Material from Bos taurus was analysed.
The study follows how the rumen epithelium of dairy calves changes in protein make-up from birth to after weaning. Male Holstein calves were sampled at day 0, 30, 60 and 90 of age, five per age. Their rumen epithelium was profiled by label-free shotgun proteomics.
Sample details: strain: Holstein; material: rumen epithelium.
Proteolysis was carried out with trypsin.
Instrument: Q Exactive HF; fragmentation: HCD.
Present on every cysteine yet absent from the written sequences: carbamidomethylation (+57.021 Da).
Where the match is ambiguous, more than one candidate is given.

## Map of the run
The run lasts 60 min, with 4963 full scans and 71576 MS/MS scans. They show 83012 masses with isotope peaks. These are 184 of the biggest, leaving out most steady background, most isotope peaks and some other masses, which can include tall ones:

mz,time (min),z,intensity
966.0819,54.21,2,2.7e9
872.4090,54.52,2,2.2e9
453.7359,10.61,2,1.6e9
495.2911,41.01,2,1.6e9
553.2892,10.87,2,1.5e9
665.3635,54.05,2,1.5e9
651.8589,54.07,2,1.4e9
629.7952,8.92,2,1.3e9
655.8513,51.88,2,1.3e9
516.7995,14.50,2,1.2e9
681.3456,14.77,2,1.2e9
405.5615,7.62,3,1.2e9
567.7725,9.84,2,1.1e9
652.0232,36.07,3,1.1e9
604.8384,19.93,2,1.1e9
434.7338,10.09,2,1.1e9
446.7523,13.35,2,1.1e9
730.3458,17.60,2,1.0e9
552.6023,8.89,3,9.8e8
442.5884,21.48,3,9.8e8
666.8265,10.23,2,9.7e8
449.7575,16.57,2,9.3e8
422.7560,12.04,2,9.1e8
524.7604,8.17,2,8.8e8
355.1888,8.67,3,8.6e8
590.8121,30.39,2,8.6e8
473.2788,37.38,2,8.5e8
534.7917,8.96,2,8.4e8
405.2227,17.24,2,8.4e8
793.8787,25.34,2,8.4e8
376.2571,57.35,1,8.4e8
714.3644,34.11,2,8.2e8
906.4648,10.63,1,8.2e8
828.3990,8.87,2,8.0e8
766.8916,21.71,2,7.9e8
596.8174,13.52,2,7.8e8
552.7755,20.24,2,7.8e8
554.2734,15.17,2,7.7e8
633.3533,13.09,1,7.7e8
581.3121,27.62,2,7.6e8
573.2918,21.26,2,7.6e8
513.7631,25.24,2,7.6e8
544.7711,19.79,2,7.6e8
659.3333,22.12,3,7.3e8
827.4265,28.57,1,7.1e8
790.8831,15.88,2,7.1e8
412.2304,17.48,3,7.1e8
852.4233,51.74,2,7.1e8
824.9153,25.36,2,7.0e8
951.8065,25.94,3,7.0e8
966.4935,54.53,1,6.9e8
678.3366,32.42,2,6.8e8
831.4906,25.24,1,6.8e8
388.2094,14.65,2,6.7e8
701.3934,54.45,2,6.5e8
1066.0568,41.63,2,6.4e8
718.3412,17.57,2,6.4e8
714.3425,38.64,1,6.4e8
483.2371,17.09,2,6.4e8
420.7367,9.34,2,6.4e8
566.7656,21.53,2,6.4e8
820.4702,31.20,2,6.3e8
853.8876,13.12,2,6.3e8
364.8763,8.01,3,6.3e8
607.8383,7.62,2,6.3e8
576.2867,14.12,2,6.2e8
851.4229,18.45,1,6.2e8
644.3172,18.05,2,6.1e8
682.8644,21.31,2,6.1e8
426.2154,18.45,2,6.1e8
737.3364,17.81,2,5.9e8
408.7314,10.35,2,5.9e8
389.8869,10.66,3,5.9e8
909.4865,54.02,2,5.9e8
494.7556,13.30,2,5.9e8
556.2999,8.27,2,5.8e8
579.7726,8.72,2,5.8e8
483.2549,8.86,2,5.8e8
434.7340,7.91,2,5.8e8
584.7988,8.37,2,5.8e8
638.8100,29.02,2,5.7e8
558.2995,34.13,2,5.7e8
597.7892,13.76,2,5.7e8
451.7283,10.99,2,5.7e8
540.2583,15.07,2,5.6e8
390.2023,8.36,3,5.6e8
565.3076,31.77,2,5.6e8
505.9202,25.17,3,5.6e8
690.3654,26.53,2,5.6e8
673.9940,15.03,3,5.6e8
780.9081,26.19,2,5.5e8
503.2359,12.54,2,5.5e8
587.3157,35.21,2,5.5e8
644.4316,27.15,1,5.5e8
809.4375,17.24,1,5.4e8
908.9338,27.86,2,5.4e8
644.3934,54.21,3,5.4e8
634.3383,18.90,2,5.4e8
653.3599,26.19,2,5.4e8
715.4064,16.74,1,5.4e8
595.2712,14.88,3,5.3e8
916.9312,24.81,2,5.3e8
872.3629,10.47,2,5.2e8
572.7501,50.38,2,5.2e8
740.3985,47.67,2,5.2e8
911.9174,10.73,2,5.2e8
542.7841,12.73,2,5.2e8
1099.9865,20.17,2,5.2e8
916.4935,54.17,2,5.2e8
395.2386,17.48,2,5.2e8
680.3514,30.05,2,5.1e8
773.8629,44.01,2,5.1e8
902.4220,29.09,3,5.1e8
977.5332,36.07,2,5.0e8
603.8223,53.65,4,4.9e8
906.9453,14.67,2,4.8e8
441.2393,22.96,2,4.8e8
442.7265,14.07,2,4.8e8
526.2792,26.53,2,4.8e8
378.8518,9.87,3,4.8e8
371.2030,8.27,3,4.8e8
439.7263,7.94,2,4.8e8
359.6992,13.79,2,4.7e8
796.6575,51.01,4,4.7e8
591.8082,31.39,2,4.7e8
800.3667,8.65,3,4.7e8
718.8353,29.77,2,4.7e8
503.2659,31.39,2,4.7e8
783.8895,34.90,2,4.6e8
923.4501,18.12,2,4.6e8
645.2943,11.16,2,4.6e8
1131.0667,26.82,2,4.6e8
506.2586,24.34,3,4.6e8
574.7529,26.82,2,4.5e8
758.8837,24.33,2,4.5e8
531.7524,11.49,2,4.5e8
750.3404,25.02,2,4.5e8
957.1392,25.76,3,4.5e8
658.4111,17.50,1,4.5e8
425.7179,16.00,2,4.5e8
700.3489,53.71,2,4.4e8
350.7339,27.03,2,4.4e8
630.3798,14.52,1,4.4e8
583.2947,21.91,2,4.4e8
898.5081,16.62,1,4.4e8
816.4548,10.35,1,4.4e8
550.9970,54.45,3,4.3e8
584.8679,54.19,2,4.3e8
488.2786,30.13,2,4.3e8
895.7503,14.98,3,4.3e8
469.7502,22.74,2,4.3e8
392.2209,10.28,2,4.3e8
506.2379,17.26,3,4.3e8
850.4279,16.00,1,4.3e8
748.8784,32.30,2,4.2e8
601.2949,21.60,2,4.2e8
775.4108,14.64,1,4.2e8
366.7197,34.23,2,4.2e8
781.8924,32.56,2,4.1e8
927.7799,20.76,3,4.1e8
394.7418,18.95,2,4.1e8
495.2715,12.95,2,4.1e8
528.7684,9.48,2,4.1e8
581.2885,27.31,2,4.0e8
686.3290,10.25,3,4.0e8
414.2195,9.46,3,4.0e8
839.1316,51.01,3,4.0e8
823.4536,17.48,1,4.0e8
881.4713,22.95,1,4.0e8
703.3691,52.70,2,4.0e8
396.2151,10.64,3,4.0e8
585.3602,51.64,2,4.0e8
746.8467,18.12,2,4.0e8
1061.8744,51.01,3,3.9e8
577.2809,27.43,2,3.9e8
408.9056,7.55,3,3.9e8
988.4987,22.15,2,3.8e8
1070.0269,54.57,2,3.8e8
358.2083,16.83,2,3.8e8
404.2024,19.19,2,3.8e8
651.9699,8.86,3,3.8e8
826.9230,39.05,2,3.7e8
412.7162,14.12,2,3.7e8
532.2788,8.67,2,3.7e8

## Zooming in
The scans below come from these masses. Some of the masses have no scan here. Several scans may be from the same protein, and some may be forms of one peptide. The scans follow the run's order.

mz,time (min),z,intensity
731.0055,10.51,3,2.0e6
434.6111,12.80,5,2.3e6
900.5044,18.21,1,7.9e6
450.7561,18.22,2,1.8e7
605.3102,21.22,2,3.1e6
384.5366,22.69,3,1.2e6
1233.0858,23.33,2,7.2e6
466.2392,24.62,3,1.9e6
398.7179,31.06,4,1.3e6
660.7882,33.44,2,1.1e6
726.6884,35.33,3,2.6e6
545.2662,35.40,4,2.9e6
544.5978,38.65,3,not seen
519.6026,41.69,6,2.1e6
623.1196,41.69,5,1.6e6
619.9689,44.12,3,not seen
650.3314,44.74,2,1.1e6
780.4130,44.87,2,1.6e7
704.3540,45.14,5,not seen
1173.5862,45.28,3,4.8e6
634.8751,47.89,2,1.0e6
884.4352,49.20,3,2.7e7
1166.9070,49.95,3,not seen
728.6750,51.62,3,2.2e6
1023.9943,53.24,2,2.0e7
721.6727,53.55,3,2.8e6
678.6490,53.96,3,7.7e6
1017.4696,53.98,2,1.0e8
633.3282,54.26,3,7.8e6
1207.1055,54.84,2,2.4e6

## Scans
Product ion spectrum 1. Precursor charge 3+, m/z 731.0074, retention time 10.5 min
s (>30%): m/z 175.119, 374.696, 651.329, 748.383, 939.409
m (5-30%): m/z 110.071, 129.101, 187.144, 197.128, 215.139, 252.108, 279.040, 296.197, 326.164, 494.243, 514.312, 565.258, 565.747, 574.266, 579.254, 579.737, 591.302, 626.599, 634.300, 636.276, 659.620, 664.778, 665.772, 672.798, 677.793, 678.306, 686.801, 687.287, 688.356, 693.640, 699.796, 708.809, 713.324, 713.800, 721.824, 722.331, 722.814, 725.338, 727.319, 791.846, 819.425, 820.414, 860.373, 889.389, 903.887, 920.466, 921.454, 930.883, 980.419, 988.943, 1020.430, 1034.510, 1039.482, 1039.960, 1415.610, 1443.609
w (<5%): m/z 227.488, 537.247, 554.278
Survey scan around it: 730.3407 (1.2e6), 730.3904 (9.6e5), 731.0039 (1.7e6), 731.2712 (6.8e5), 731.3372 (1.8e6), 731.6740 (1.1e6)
Assignment: LTVASHEEMHNTAPPGQGHR + a sodium ion in place of a proton (+21.982 Da) (site open) - probable
Protein: Protein S100-A9 (S100A9, P28783)
Explained peaks: 110.07 = immonium H, 175.12 = y1, 187.14 = a2, 197.13 = b2-H2O, 215.14 = b2, 252.11 = HN internal, 296.20 = b3-H2O, 326.16 = y6^2+, 374.70 = y7^2+, 537.25 = y5-NH3, 554.28 = y5, 579.25 = b10^2+, 634.30 = y6-NH3, 636.28 = b11^2+, 651.33 = y6, 677.79 = b12-H2O^2+, 686.80 = b12^2+, 713.80 = b13-NH3^2+, 725.34 = precursor-NH3^3+, 727.32 = y13^2+, 748.38 = y7, 791.85 = y14^2+, 819.43 = y8, 860.37 = y15^2+, 889.39 = b8, 903.89 = y16^2+, 920.47 = y9, 930.88 = y17-NH3^2+, 939.41 = y17^2+, 980.42 = y18-NH3^2+, 988.94 = y18^2+, 1020.43 = b9, 1034.51 = y10, 1443.61 = b13

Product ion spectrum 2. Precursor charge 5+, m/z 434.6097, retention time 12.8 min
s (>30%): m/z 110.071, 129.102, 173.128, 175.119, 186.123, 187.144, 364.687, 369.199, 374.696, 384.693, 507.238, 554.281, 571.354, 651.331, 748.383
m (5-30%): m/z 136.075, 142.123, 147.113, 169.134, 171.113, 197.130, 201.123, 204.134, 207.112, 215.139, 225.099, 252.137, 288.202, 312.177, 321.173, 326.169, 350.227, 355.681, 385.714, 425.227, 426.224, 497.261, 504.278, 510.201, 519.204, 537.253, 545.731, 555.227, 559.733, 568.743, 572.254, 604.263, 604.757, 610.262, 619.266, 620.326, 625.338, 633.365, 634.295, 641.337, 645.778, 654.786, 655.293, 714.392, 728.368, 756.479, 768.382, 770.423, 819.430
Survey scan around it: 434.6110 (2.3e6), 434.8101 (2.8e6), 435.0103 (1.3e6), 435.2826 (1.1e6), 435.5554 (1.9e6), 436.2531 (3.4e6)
Compared with scan 1, the neutral mass is about 21.99 Da lighter. Shared peaks include that scan's b2, y1, y5, y6, y6^2+, y7 and y7^2+.
Assignment: LTVASHEEMHNTAPPGQGHR - probable
Protein: Protein S100-A9 (S100A9, P28783)
Explained peaks: 110.07 = immonium H, 175.12 = y1, 187.14 = a2, 197.13 = b2-H2O, 215.14 = b2, 312.18 = y2, 326.17 = y6^2+, 369.20 = y3, 374.70 = y7^2+, 497.26 = y4, 537.25 = y5-NH3, 554.28 = y5, 651.33 = y6, 748.38 = y7

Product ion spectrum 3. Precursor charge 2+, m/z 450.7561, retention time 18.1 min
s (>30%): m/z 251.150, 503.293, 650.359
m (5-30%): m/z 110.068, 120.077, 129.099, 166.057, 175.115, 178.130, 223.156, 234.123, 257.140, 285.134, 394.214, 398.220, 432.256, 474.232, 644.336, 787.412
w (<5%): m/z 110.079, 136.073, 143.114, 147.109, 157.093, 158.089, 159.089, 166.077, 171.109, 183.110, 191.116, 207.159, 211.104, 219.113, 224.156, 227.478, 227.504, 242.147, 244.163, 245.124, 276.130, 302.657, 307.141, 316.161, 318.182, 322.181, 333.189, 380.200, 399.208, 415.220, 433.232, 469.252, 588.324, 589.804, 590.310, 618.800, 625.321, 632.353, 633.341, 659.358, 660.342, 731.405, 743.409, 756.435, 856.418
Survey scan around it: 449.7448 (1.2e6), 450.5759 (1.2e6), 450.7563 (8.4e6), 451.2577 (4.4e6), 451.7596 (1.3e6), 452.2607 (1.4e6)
Assignment: LHFAVASR - confident
Protein: Protein disulfide-isomerase A3 (PDIA3, P38657)
Explained peaks: 191.12 = FA-CO internal, 219.11 = FA internal, 223.16 = a2, 242.15 = AVA internal, 245.12 = y2-NH3, 251.15 = b2, 257.14 = HF-CO internal, 285.13 = HF internal, 316.16 = y3-NH3, 318.18 = FAV internal, 333.19 = y3, 394.21 = y7^2+, 398.22 = b3, 432.26 = y4, 469.25 = b4, 503.29 = y5, 632.35 = y6-H2O, 633.34 = y6-NH3, 650.36 = y6, 787.41 = y7

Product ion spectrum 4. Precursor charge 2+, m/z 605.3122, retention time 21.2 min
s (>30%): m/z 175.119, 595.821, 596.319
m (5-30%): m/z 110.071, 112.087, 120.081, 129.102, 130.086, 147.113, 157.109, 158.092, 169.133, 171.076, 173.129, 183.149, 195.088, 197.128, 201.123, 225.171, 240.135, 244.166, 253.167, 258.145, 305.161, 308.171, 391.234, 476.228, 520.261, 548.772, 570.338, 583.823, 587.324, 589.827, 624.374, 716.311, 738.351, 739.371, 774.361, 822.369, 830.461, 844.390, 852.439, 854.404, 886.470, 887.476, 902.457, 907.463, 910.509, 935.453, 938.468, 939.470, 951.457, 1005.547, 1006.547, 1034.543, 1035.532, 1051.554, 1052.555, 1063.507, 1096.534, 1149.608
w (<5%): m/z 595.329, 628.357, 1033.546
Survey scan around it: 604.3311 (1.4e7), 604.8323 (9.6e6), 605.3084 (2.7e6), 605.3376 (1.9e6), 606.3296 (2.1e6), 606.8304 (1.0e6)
Assignment: LGHYDTLIQK and a sodium ion in place of a proton (+21.982 Da), position not fixed by the fragments - probable
Protein: Protein S100-A9 (S100A9, P28783)
Explained peaks: 110.07 = immonium H, 129.10 = y1-H2O, 130.09 = y1-NH3, 147.11 = y1, 258.15 = y2-NH3, 308.17 = b3, 520.26 = y8^2+, 548.77 = y9^2+, 822.37 = b7, 902.46 = y7, 907.46 = a8, 935.45 = b8, 1063.51 = b9, 1096.53 = y9

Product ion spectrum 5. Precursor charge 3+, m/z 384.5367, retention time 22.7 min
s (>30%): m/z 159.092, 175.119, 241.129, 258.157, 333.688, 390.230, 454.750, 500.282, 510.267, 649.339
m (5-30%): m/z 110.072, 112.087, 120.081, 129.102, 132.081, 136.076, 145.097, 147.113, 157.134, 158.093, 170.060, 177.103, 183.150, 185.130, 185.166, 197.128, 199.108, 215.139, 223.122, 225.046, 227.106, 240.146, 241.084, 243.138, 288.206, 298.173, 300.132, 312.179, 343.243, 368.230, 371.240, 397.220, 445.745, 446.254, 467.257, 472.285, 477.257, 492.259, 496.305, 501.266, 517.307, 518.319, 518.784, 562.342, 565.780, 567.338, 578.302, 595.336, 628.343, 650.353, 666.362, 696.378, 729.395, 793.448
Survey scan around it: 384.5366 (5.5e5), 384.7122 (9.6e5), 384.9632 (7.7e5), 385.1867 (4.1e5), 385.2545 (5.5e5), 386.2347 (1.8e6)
Assignment: WTAPEAIAHR - confident
Protein: Ephrin type-A receptor 1 (EPHA1, A0A3Q1MJW2)
Explained peaks: 110.07 = immonium H, 112.09 = immonium R-NH3, 158.09 = y1-NH3, 159.09 = immonium W, 175.12 = y1, 312.18 = y2, 397.22 = y7^2+, 496.31 = y4, 567.34 = y5, 696.38 = y6

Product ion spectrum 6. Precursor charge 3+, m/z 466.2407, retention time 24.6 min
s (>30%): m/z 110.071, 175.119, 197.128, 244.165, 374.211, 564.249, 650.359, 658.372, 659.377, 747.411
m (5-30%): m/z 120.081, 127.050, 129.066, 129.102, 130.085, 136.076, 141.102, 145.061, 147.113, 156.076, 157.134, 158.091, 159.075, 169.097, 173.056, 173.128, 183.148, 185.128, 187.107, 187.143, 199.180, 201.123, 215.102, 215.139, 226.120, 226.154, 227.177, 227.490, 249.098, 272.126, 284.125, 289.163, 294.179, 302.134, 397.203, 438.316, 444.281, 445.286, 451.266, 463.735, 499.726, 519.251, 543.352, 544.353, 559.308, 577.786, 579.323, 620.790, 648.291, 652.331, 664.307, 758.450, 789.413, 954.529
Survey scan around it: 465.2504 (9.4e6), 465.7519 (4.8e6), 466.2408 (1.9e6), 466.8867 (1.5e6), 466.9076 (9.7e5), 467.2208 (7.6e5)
Assignment: EIVEHMVQHFK - confident
Protein: Protein argonaute-2 (AGO2, Q6QME8)
Explained peaks: 110.07 = immonium H, 120.08 = immonium F, 129.10 = y1-H2O, 130.09 = y1-NH3, 147.11 = y1, 215.14 = a2, 294.18 = y2, 463.74 = y7^2+, 519.25 = y8-H2O^2+, 559.31 = y4, 577.79 = y9^2+, 658.37 = y5, 789.41 = y6

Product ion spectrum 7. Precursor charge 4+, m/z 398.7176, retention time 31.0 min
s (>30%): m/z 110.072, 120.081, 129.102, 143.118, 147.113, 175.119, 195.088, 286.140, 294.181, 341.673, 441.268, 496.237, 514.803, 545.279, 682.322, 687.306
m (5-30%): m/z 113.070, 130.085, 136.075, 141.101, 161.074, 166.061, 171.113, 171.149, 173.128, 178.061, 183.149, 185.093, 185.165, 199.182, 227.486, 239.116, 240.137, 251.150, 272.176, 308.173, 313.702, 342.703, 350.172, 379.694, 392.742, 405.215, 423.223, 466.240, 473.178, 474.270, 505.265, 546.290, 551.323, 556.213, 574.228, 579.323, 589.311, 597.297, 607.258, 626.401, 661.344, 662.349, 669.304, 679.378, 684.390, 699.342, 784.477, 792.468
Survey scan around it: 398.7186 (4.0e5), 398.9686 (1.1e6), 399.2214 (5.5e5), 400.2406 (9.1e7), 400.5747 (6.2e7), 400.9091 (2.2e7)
Assignment: LGHYDTLIQKEFK - confident
Protein: Protein S100-A9 (S100A9, P28783)
Explained peaks: 110.07 = immonium H, 120.08 = immonium F, 129.10 = y1-H2O, 130.09 = y1-NH3, 136.08 = immonium Y, 143.12 = a2, 147.11 = y1, 171.11 = b2, 294.18 = y2, 308.17 = b3, 405.22 = y3-H2O, 423.22 = y3, 473.18 = GHYD internal, 551.32 = y4, 662.35 = y5-NH3, 669.30 = b6-H2O, 679.38 = y5, 687.31 = b6, 792.47 = y6

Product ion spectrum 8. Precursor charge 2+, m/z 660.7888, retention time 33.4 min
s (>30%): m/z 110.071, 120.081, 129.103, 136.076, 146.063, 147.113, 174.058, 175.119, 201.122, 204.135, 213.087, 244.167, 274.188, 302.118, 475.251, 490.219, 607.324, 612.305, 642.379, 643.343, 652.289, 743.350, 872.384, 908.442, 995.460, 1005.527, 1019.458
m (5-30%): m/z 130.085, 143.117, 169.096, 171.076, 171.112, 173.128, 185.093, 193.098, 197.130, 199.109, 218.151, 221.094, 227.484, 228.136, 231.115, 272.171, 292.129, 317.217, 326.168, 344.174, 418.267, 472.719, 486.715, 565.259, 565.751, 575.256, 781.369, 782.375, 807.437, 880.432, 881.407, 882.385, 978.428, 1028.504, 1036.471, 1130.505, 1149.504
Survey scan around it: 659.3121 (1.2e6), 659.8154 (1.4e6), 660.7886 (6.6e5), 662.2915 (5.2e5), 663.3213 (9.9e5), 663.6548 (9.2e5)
Assignment: [+42.0106]-MQFEMHDNVK - confident
Protein: Cornifelin (CNFN, A0A452DJA0)
Explained peaks: 110.07 = immonium H, 120.08 = immonium F, 129.10 = y1-H2O, 130.09 = y1-NH3, 146.06 = a1, 147.11 = y1, 174.06 = b1, 302.12 = b2, 475.25 = y4, 565.26 = y9-H2O^2+, 565.75 = y9-NH3^2+, 612.31 = y5, 743.35 = y6, 872.38 = y7, 1019.46 = y8, 1130.51 = y9-NH3

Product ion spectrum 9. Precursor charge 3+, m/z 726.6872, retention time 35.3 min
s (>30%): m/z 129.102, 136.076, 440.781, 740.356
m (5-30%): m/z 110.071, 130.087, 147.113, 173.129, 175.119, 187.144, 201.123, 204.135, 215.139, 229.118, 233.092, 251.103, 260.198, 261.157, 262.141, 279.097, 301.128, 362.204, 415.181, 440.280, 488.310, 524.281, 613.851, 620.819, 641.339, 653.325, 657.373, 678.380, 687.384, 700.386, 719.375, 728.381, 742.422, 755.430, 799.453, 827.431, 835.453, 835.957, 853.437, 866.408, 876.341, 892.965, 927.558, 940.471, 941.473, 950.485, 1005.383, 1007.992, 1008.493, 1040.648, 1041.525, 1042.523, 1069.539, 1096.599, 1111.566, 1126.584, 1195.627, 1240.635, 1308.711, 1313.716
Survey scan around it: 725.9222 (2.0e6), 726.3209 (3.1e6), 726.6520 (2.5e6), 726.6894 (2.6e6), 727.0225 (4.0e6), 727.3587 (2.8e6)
Assignment: YDDDGEGITLFRPSHLTNK - confident
Protein: Protein disulfide-isomerase A3 (PDIA3, P38657)
Explained peaks: 110.07 = immonium H, 129.10 = y1-H2O, 130.09 = y1-NH3, 136.08 = immonium Y, 147.11 = y1, 251.10 = a2, 261.16 = y2, 279.10 = b2, 362.20 = y3, 657.37 = y11^2+, 740.36 = b13^2+, 742.42 = y13^2+, 835.45 = y15^2+, 835.96 = y15^2+ isotope, 892.97 = y16^2+, 941.47 = y17-H2O^2+, 950.49 = y17^2+, 1007.99 = y18^2+, 1008.49 = y18^2+ isotope, 1313.72 = y11

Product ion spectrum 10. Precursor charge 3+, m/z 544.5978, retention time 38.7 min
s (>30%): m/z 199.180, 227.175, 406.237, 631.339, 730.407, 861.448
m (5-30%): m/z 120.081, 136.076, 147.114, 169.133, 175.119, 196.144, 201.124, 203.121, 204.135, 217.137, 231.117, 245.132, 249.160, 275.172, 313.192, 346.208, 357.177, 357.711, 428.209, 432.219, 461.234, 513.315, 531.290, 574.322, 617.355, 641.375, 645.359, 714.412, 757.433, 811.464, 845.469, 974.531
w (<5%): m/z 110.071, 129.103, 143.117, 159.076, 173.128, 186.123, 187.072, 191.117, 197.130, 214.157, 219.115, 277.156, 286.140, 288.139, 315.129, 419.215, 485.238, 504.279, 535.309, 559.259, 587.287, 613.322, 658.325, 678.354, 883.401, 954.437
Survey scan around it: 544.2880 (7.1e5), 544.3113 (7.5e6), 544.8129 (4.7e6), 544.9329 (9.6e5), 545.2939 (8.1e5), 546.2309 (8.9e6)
Assignment: AMTIHEAEAFVGAER - probable
Protein: Plexin-B2 (PLXNB2, G3X755)
Explained peaks: 110.07 = immonium H, 120.08 = immonium F, 175.12 = y1, 432.22 = y4, 531.29 = y5, 678.35 = y6, 883.40 = b8, 954.44 = b9

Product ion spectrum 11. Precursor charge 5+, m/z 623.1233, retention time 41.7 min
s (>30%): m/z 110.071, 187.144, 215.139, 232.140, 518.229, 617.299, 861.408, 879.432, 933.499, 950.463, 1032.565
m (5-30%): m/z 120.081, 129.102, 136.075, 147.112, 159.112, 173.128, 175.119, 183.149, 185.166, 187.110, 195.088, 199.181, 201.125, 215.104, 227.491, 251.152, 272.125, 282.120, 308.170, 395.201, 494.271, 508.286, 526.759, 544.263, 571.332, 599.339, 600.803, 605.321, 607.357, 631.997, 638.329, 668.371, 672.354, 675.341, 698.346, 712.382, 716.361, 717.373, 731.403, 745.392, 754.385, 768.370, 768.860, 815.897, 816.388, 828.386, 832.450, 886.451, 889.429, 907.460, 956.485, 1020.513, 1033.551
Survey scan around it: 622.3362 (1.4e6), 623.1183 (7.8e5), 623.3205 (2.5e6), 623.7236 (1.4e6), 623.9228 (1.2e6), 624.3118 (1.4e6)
Assignment: VSGHLLVGHTPVHFTDVDLHAYVVGNDGR - confident
Protein: Nidogen-2 (NID2, A7E306)
Explained peaks: 110.07 = immonium H, 120.08 = immonium F, 136.08 = immonium Y, 159.11 = a2, 175.12 = y1, 187.11 = b2, 195.09 = GH internal, 215.10 = DV internal, 232.14 = y2, 251.15 = HL internal, 282.12 = SGH internal, 308.17 = GHL internal, 395.20 = SGHL internal, 494.27 = b5, 518.23 = y5, 544.26 = y10^2+, 599.34 = b12^2+, 600.80 = y11^2+, 607.36 = b6, 617.30 = y6, 698.35 = y7-H2O, 716.36 = y7, 815.90 = y15^2+, 861.41 = y8-H2O, 879.43 = y8, 889.43 = y16^2+, 950.46 = y9, 956.49 = b18^2+
Likely interfering peptide: TIVTTLQDSIR, charge 2, m/z 623.85; its peaks: 215.14 = b2, 731.40 = y6, 832.45 = y7, 933.50 = y8, 1032.57 = y9

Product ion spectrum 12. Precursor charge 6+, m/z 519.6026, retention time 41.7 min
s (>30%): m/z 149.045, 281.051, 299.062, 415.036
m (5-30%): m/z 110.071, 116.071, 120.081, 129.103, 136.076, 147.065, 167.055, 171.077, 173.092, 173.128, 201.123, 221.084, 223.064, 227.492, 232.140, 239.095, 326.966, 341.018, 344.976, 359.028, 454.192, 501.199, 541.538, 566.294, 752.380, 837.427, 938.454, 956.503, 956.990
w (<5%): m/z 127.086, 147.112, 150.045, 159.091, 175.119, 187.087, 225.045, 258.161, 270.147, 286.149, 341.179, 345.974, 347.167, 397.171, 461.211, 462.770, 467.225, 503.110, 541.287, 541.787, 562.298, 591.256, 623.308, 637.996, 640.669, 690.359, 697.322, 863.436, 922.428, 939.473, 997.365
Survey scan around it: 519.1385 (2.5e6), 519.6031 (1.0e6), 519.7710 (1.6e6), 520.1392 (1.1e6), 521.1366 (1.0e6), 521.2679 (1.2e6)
Assignment: VSGHLLVGHTPVHFTDVDLHAYVVGNDGR via the M+1 peak - unlikely
Protein: Nidogen-2 (NID2, A7E306), if the peptide is right
Explained peaks: 110.07 = immonium H, 120.08 = immonium F, 136.08 = immonium Y, 175.12 = y1, 232.14 = y2, 347.17 = y3, 461.21 = y4, 467.23 = y9-NH3^2+, 638.00 = b18^3+

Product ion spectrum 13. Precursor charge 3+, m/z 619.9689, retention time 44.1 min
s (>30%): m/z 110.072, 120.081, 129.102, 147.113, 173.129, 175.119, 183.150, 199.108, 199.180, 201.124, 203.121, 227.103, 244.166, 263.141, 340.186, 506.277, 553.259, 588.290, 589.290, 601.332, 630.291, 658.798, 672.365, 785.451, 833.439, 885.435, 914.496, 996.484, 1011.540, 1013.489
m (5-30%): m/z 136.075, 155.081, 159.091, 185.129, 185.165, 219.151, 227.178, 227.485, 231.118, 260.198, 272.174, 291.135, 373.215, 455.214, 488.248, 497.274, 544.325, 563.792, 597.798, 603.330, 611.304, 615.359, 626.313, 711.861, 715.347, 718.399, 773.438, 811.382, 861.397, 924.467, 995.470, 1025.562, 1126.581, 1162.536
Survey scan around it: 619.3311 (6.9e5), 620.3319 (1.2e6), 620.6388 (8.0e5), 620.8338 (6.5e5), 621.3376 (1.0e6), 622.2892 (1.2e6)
Assignment: MVTPLGPGPFSADHEFR - confident
Protein: Ephrin type-A receptor 1 (EPHA1, A0A3Q1MJW2)
Explained peaks: 110.07 = immonium H, 120.08 = immonium F, 175.12 = y1, 203.12 = a2, 231.12 = b2, 553.26 = y9^2+, 588.29 = y4, 630.29 = y11^2+, 658.80 = y12^2+, 715.35 = y13^2+, 861.40 = y7, 1162.54 = y10
Likely interfering peptide: DLPELALDTPR, charge 2, m/z 620.33; its peaks: 272.17 = y2, 455.21 = b4, 488.25 = y4, 601.33 = y5, 672.37 = y6, 785.45 = y7, 914.50 = y8

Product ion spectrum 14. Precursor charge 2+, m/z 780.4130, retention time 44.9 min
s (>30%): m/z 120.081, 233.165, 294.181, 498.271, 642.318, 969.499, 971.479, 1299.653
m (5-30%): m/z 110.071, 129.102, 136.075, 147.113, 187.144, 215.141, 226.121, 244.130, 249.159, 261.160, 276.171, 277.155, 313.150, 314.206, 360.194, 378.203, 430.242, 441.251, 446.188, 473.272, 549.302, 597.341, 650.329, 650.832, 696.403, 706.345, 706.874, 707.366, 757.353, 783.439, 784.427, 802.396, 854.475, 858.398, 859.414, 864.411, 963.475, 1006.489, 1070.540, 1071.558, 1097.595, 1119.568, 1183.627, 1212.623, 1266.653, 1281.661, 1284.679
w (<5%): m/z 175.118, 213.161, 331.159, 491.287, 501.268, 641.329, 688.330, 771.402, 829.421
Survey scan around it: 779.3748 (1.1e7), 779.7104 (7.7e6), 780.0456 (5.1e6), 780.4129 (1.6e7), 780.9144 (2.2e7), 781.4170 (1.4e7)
Assignment: FISDKDASVVGFFK - confident
Protein: Protein disulfide-isomerase A3 (PDIA3, P38657)
Explained peaks: 120.08 = immonium F, 129.10 = y1-H2O, 147.11 = y1, 233.17 = a2, 244.13 = DK internal, 261.16 = b2, 276.17 = y2-H2O, 277.16 = y2-NH3, 294.18 = y2, 313.15 = SDK-H2O internal, 331.16 = SDK internal, 441.25 = y3, 446.19 = SDKD internal, 498.27 = y4, 549.30 = y10^2+, 597.34 = y5, 641.33 = y12-H2O^2+, 650.33 = y12^2+, 650.83 = y12^2+ isotope, 688.33 = b6-H2O, 696.40 = y6, 706.35 = b6, 706.87 = y13^2+, 771.40 = precursor-H2O^2+, 783.44 = y7, 854.48 = y8, 864.41 = b8, 963.48 = b9, 969.50 = y9, 1097.60 = y10, 1119.57 = b11, 1212.62 = y11, 1281.66 = y12-H2O, 1299.65 = y12

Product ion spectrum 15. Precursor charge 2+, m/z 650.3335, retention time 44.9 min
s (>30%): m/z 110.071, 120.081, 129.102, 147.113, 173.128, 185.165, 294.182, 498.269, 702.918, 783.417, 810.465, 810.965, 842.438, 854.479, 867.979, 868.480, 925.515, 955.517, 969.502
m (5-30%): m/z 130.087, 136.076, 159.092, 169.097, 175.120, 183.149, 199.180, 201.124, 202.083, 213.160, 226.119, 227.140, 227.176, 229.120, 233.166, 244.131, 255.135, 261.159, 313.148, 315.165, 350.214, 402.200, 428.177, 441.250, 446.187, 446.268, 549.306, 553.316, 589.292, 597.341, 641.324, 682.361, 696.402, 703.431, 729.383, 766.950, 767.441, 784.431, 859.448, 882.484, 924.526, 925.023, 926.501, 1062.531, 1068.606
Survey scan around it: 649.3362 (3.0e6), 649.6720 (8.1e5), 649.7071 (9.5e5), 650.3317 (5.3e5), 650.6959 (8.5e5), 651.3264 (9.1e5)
Relative to scan 14, the neutral mass is about 260.16 Da lighter. The peaks in common include that scan's y2, y3, y4, y5, y6, y8, y9 and y10^2+. Moved by the same mass: scan 14's b6 to 446.19 (b4 here).
Assignment: SDKDASVVGFFK - confident
Protein: Protein disulfide-isomerase A3 (PDIA3, P38657)
Explained peaks: 120.08 = immonium F, 129.10 = y1-H2O, 130.09 = y1-NH3, 147.11 = y1, 294.18 = y2, 313.15 = b3-H2O, 315.17 = KDA internal, 402.20 = KDAS internal, 428.18 = b4-H2O, 441.25 = y3, 446.19 = b4, 498.27 = y4, 549.31 = y10^2+, 597.34 = y5, 641.32 = precursor-H2O^2+, 696.40 = y6, 854.48 = y8, 969.50 = y9

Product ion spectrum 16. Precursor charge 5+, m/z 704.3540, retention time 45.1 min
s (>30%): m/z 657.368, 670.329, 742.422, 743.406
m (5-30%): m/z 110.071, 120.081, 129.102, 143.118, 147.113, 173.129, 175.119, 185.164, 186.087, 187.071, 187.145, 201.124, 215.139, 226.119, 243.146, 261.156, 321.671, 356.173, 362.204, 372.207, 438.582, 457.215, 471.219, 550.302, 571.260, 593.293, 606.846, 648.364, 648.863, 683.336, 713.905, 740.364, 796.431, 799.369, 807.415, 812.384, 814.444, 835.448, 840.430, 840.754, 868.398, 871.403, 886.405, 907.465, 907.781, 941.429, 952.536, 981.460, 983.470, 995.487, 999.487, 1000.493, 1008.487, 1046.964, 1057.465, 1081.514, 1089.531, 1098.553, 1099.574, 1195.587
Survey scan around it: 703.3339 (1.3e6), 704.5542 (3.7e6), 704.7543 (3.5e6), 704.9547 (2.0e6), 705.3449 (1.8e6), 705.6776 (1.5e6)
Relative to scan 9, this peptide measures about 1339.69 Da heavier. The peaks in common include scan 9's y1, y2, y3, y11^2+, y13^2+ and y15^2+.
Assignment: FAHTNVESLVNKYDDDGEGITLFRPSHLTNK - confident
Protein: Protein disulfide-isomerase A3 (PDIA3, P38657)
Explained peaks: 110.07 = immonium H, 120.08 = immonium F, 129.10 = y1-H2O, 147.11 = y1, 173.13 = SL-CO internal, 187.07 = GE internal, 187.15 = IT-CO internal, 201.12 = SL internal, 215.14 = IT internal, 243.15 = y2-H2O, 261.16 = y2, 356.17 = b3, 362.20 = y3, 438.58 = y11^3+, 457.22 = b4, 550.30 = y9^2+, 571.26 = b5, 606.85 = y10^2+, 648.36 = y11-H2O^2+, 648.86 = y11-NH3^2+, 657.37 = y11^2+, 670.33 = b6, 713.91 = y12^2+, 742.42 = y13^2+, 796.43 = y7, 799.37 = b7, 807.42 = y21^3+, 835.45 = y15^2+, 840.43 = y22^3+, 868.40 = b8-H2O, 886.41 = b8, 952.54 = y8, 981.46 = b9-H2O, 999.49 = b9, 1000.49 = b9 isotope, 1081.51 = b10-NH3, 1089.53 = y19^2+, 1098.55 = b10, 1195.59 = b11-NH3

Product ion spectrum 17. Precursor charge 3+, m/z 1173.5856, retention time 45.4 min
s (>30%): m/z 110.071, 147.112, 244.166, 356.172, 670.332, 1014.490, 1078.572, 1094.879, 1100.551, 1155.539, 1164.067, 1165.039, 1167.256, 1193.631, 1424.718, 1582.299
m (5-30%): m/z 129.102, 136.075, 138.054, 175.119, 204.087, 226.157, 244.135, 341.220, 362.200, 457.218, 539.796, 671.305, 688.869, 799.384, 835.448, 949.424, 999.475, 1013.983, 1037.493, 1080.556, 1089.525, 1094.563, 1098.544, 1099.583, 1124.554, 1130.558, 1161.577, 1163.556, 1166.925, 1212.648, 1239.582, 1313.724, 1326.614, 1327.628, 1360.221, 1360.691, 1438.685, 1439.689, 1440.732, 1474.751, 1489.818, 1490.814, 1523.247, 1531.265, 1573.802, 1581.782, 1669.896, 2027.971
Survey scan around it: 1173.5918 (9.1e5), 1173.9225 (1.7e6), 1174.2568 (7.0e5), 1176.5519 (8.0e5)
Assignment: FAHTNVESLVNKYDDDGEGITLFRPSHLTNK via the M+1 peak - probable
Protein: Protein disulfide-isomerase A3 (PDIA3, P38657)
Explained peaks: 110.07 = immonium H, 129.10 = y1-H2O, 136.08 = immonium Y, 147.11 = y1, 356.17 = b3, 362.20 = y3, 457.22 = b4, 670.33 = b6, 799.38 = b7, 835.45 = y15^2+, 999.48 = b9, 1080.56 = b10-H2O, 1089.53 = y19^2+, 1098.54 = b10, 1099.58 = y9, 1100.55 = y29^3+, 1167.26 = precursor-H2O^3+, 1313.72 = y11, 1424.72 = y25^2+, 1531.27 = y27^2+, 1581.78 = y28^2+, 1669.90 = y15

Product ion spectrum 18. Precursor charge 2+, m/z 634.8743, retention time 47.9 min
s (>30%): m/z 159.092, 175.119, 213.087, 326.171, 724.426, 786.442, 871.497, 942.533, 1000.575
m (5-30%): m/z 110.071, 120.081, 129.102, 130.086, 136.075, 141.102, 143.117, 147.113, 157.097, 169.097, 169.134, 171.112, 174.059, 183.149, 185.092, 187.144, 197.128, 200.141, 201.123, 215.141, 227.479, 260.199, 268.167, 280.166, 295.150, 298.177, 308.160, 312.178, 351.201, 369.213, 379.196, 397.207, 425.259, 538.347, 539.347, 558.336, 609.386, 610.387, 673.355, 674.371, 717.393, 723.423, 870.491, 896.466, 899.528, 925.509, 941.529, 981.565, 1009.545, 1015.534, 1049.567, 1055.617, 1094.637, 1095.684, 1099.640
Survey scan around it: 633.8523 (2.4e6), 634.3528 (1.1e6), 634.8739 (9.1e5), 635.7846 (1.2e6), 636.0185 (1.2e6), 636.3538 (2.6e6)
Assignment: APVTLLDAAGLAR via the M+1 peak - probable
Explained peaks: 141.10 = a2, 169.10 = b2, 175.12 = y1, 268.17 = b3, 280.17 = PVT-H2O internal, 298.18 = PVT internal, 351.20 = b4-H2O, 369.21 = b4, 558.34 = y6, 673.36 = y7, 786.44 = y8, 899.53 = y9, 1000.58 = y10, 1099.64 = y11

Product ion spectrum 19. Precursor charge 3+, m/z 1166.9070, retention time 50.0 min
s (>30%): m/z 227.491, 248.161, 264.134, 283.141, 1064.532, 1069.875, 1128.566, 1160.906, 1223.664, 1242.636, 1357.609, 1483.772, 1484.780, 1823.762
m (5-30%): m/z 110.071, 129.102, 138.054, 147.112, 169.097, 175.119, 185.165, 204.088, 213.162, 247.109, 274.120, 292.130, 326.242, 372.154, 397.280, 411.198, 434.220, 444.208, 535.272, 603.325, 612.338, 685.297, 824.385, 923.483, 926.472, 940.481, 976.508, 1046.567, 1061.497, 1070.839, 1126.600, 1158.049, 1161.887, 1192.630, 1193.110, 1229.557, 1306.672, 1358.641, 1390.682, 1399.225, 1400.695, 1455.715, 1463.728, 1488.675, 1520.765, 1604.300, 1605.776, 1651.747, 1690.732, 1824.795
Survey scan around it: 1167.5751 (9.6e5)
Assignment: QYPANQGQEVEYLVTGTHPYPPGPGVALTADTK - probable
Protein: Pleiotropic regulator 1 (PLRG1, Q2KID6)
Explained peaks: 110.07 = immonium H, 129.10 = y1-H2O, 147.11 = y1, 248.16 = y2, 264.13 = a2, 274.12 = b2-H2O, 283.14 = PAN internal, 292.13 = b2, 372.15 = b3-NH3, 411.20 = PANQ internal, 434.22 = y4, 535.27 = y5, 603.33 = y13-H2O^2+, 612.34 = y13^2+, 685.30 = b6-NH3, 940.48 = y19^2+, 1046.57 = y21^2+, 1069.88 = y31^3+, 1126.60 = y12, 1160.91 = precursor-H2O^3+, 1192.63 = y23^2+, 1223.66 = y13, 1306.67 = y25^2+, 1390.68 = b26^2+, 1399.23 = y27^2+, 1483.77 = y15, 1484.78 = y15 isotope, 1604.30 = y31^2+

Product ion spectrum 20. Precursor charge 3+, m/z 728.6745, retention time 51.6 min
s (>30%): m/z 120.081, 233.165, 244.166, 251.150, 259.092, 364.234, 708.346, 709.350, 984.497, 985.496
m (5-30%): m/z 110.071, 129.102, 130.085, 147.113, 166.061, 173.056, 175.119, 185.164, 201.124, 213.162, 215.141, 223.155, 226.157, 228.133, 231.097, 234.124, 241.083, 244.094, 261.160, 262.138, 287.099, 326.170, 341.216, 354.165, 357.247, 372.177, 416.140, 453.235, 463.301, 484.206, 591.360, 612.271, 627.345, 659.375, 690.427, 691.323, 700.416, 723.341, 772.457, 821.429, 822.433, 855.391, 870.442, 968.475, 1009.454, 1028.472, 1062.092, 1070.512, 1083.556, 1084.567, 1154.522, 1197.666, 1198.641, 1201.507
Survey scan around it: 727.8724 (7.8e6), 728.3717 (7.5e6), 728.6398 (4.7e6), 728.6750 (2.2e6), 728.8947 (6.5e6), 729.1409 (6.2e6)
Assignment: KNEAAINEIMEDLDTNVDK, carrying a sodium ion in place of a proton (+21.982 Da) at an undetermined site - possible
Protein: Protein S100-A9 (S100A9, P28783), if the peptide is right
Explained peaks: 129.10 = y1-H2O, 130.09 = y1-NH3, 147.11 = y1, 262.14 = y2, 627.35 = b6, 691.32 = y6, 855.39 = b15^2+, 870.44 = b8, 1028.47 = y18^2+, 1201.51 = y10

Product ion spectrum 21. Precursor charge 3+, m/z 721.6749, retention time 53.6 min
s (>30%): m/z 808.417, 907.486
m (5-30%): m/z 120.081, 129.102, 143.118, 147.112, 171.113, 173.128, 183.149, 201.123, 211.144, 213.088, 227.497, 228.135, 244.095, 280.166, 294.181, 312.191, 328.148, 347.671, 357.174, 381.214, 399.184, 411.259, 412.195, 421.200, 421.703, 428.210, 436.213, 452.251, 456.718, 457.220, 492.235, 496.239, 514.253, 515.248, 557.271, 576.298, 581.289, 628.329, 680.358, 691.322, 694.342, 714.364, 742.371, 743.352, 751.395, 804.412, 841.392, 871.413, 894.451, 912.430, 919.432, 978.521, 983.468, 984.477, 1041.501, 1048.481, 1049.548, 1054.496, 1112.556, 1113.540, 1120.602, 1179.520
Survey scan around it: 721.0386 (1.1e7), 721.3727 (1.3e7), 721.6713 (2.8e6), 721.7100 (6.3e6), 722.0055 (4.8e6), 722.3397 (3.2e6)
Assignment: KN[+0.9840]EAAINEIMEDLDTNVDK - probable
Protein: Protein S100-A9 (S100A9, P28783)
Explained peaks: 129.10 = y1-H2O, 147.11 = y1, 436.21 = b8^2+, 515.25 = b5, 576.30 = y5, 628.33 = b6, 691.32 = y6, 742.37 = b7, 804.41 = y7, 871.41 = b8, 919.43 = y8, 1048.48 = y9, 1179.52 = y10

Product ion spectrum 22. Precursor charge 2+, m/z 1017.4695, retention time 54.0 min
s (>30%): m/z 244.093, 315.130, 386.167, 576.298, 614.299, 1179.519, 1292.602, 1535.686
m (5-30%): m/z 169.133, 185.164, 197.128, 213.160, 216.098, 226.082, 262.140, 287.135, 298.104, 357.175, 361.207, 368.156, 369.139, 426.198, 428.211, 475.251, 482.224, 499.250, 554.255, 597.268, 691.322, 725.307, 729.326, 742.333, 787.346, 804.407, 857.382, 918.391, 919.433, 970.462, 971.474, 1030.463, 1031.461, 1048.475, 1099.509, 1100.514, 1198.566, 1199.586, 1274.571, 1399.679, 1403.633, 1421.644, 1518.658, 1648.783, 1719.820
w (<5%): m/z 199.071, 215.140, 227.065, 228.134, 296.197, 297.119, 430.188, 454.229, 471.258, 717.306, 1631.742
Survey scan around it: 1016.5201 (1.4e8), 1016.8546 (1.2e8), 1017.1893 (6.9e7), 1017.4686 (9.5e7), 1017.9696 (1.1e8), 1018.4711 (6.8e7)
Against scan 21, the neutral mass is about 129.08 Da lighter. The peaks in common include scan 21's y5, y6, y7, y8, y9 and y10. Shifted by that mass: scan 21's b5 to 386.17 (b4 here), b6 to 499.25 (b5 here), b8 to 742.33 (b7 here).
Assignment: NEAAINEIMEDLDTNVDK - confident
Protein: Protein S100-A9 (S100A9, P28783)
Explained peaks: 216.10 = a2, 226.08 = b2-H2O, 227.07 = b2-NH3, 228.13 = IN internal, 244.09 = b2, 262.14 = y2, 287.14 = a3, 297.12 = b3-H2O, 298.10 = b3-NH3, 315.13 = b3, 357.18 = INE internal, 361.21 = y3, 368.16 = b4-H2O, 369.14 = b4-NH3, 386.17 = b4, 428.21 = AINE internal, 471.26 = a5, 475.25 = y4, 482.22 = b5-NH3, 499.25 = b5, 576.30 = y5, 691.32 = y6, 725.31 = b7-NH3, 742.33 = b7, 804.41 = y7, 919.43 = y8, 1030.46 = y9-H2O, 1031.46 = y9-NH3, 1048.48 = y9, 1179.52 = y10, 1292.60 = y11, 1403.63 = y12-H2O, 1421.64 = y12, 1518.66 = y13-NH3, 1535.69 = y13, 1631.74 = y14-NH3, 1648.78 = y14, 1719.82 = y15
Likely interfering peptide: IVTLTSAFVPVNDQYSIVELQDPNNNR, charge 3, m/z 1016.19; its peaks: 213.16 = b2, 614.30 = y5, 729.33 = y6, 857.38 = y7, 1099.51 = y9

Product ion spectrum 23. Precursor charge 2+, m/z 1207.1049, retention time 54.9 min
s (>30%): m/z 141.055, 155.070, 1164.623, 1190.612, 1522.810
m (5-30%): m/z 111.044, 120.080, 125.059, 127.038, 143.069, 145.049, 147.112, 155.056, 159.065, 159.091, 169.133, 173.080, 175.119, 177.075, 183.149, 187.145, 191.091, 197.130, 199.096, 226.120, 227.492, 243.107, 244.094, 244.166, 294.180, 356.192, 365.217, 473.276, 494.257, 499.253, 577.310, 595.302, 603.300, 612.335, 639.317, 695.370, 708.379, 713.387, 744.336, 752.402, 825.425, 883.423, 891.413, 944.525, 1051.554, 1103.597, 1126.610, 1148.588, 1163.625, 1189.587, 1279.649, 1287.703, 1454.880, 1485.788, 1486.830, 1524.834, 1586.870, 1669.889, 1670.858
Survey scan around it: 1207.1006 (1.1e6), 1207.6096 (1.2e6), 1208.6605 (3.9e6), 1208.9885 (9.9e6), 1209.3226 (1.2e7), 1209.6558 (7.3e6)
Assignment: NQLMEQFPGIEPWLNQIMPK - probable
Protein: PUA domain-containing protein (LOC515358, A0AAA9SNR2)
Explained peaks: 120.08 = immonium F, 147.11 = y1, 159.09 = immonium W, 243.11 = b2, 244.17 = y2, 356.19 = b3, 713.39 = y12^2+, 744.34 = b6, 891.41 = b7, 1126.61 = y9, 1522.81 = y13, 1669.89 = y14

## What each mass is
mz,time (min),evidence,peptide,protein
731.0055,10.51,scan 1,"LTVASHEEMHNTAPPGQGHR, carrying a sodium ion in place of a proton (+21.982 Da) at an undetermined site",S100A9
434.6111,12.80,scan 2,LTVASHEEMHNTAPPGQGHR,S100A9
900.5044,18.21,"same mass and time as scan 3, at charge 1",LHFAVASR,PDIA3
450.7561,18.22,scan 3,LHFAVASR,PDIA3
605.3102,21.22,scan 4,LGHYDTLIQK + a sodium ion in place of a proton (+21.982 Da) (site open),S100A9
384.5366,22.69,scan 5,WTAPEAIAHR,EPHA1
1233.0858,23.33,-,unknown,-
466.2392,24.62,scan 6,EIVEHMVQHFK,AGO2
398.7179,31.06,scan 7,LGHYDTLIQKEFK,S100A9
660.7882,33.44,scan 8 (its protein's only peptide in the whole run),[+42.0106]-MQFEMHDNVK,CNFN (rests on one peptide)
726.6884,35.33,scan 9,YDDDGEGITLFRPSHLTNK,PDIA3
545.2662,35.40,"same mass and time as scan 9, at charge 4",YDDDGEGITLFRPSHLTNK,PDIA3
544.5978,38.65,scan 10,AMTIHEAEAFVGAER,PLXNB2
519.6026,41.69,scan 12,VSGHLLVGHTPVHFTDVDLHAYVVGNDGR via the M+1 peak (only a guess),"NID2, if the peptide is right"
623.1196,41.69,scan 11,VSGHLLVGHTPVHFTDVDLHAYVVGNDGR,NID2
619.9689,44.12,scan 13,MVTPLGPGPFSADHEFR,EPHA1
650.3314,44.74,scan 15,SDKDASVVGFFK,PDIA3
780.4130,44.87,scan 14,FISDKDASVVGFFK,PDIA3
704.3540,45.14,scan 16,FAHTNVESLVNKYDDDGEGITLFRPSHLTNK,PDIA3
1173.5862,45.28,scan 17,FAHTNVESLVNKYDDDGEGITLFRPSHLTNK via the M+1 peak,PDIA3
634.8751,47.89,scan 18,APVTLLDAAGLAR via the M+1 peak,-
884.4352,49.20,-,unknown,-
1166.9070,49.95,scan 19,QYPANQGQEVEYLVTGTHPYPPGPGVALTADTK,PLRG1
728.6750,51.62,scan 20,"KNEAAINEIMEDLDTNVDK and a sodium ion in place of a proton (+21.982 Da), position not fixed by the fragments (only a guess)","S100A9, if the peptide is right"
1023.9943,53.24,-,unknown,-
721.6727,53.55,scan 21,KN[+0.9840]EAAINEIMEDLDTNVDK,S100A9
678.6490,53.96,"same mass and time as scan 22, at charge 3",NEAAINEIMEDLDTNVDK,S100A9
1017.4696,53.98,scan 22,NEAAINEIMEDLDTNVDK,S100A9
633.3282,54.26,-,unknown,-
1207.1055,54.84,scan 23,NQLMEQFPGIEPWLNQIMPK,PUA domain-containing protein (A0AAA9SNR2)

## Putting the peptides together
- Scans 1, 2, 4, 7, 21 and 22: 5 peptides of Protein S100-A9 (S100A9, P28783). These scans cover residues 26-38, 54-72 and 86-105 of its 156 residues. Scan 20 may belong here too.
- Scans 3, 9, 14, 15, 16 and 17: 5 peptides of Protein disulfide-isomerase A3 (PDIA3, P38657). These scans cover residues 148-161, 184-214 and 297-304 of its 505 residues.
- Scans 5 and 13: 2 peptides of Ephrin type-A receptor 1 (EPHA1, A0A3Q1MJW2). These scans cover residues 522-538 and 831-840 of its 1015 residues.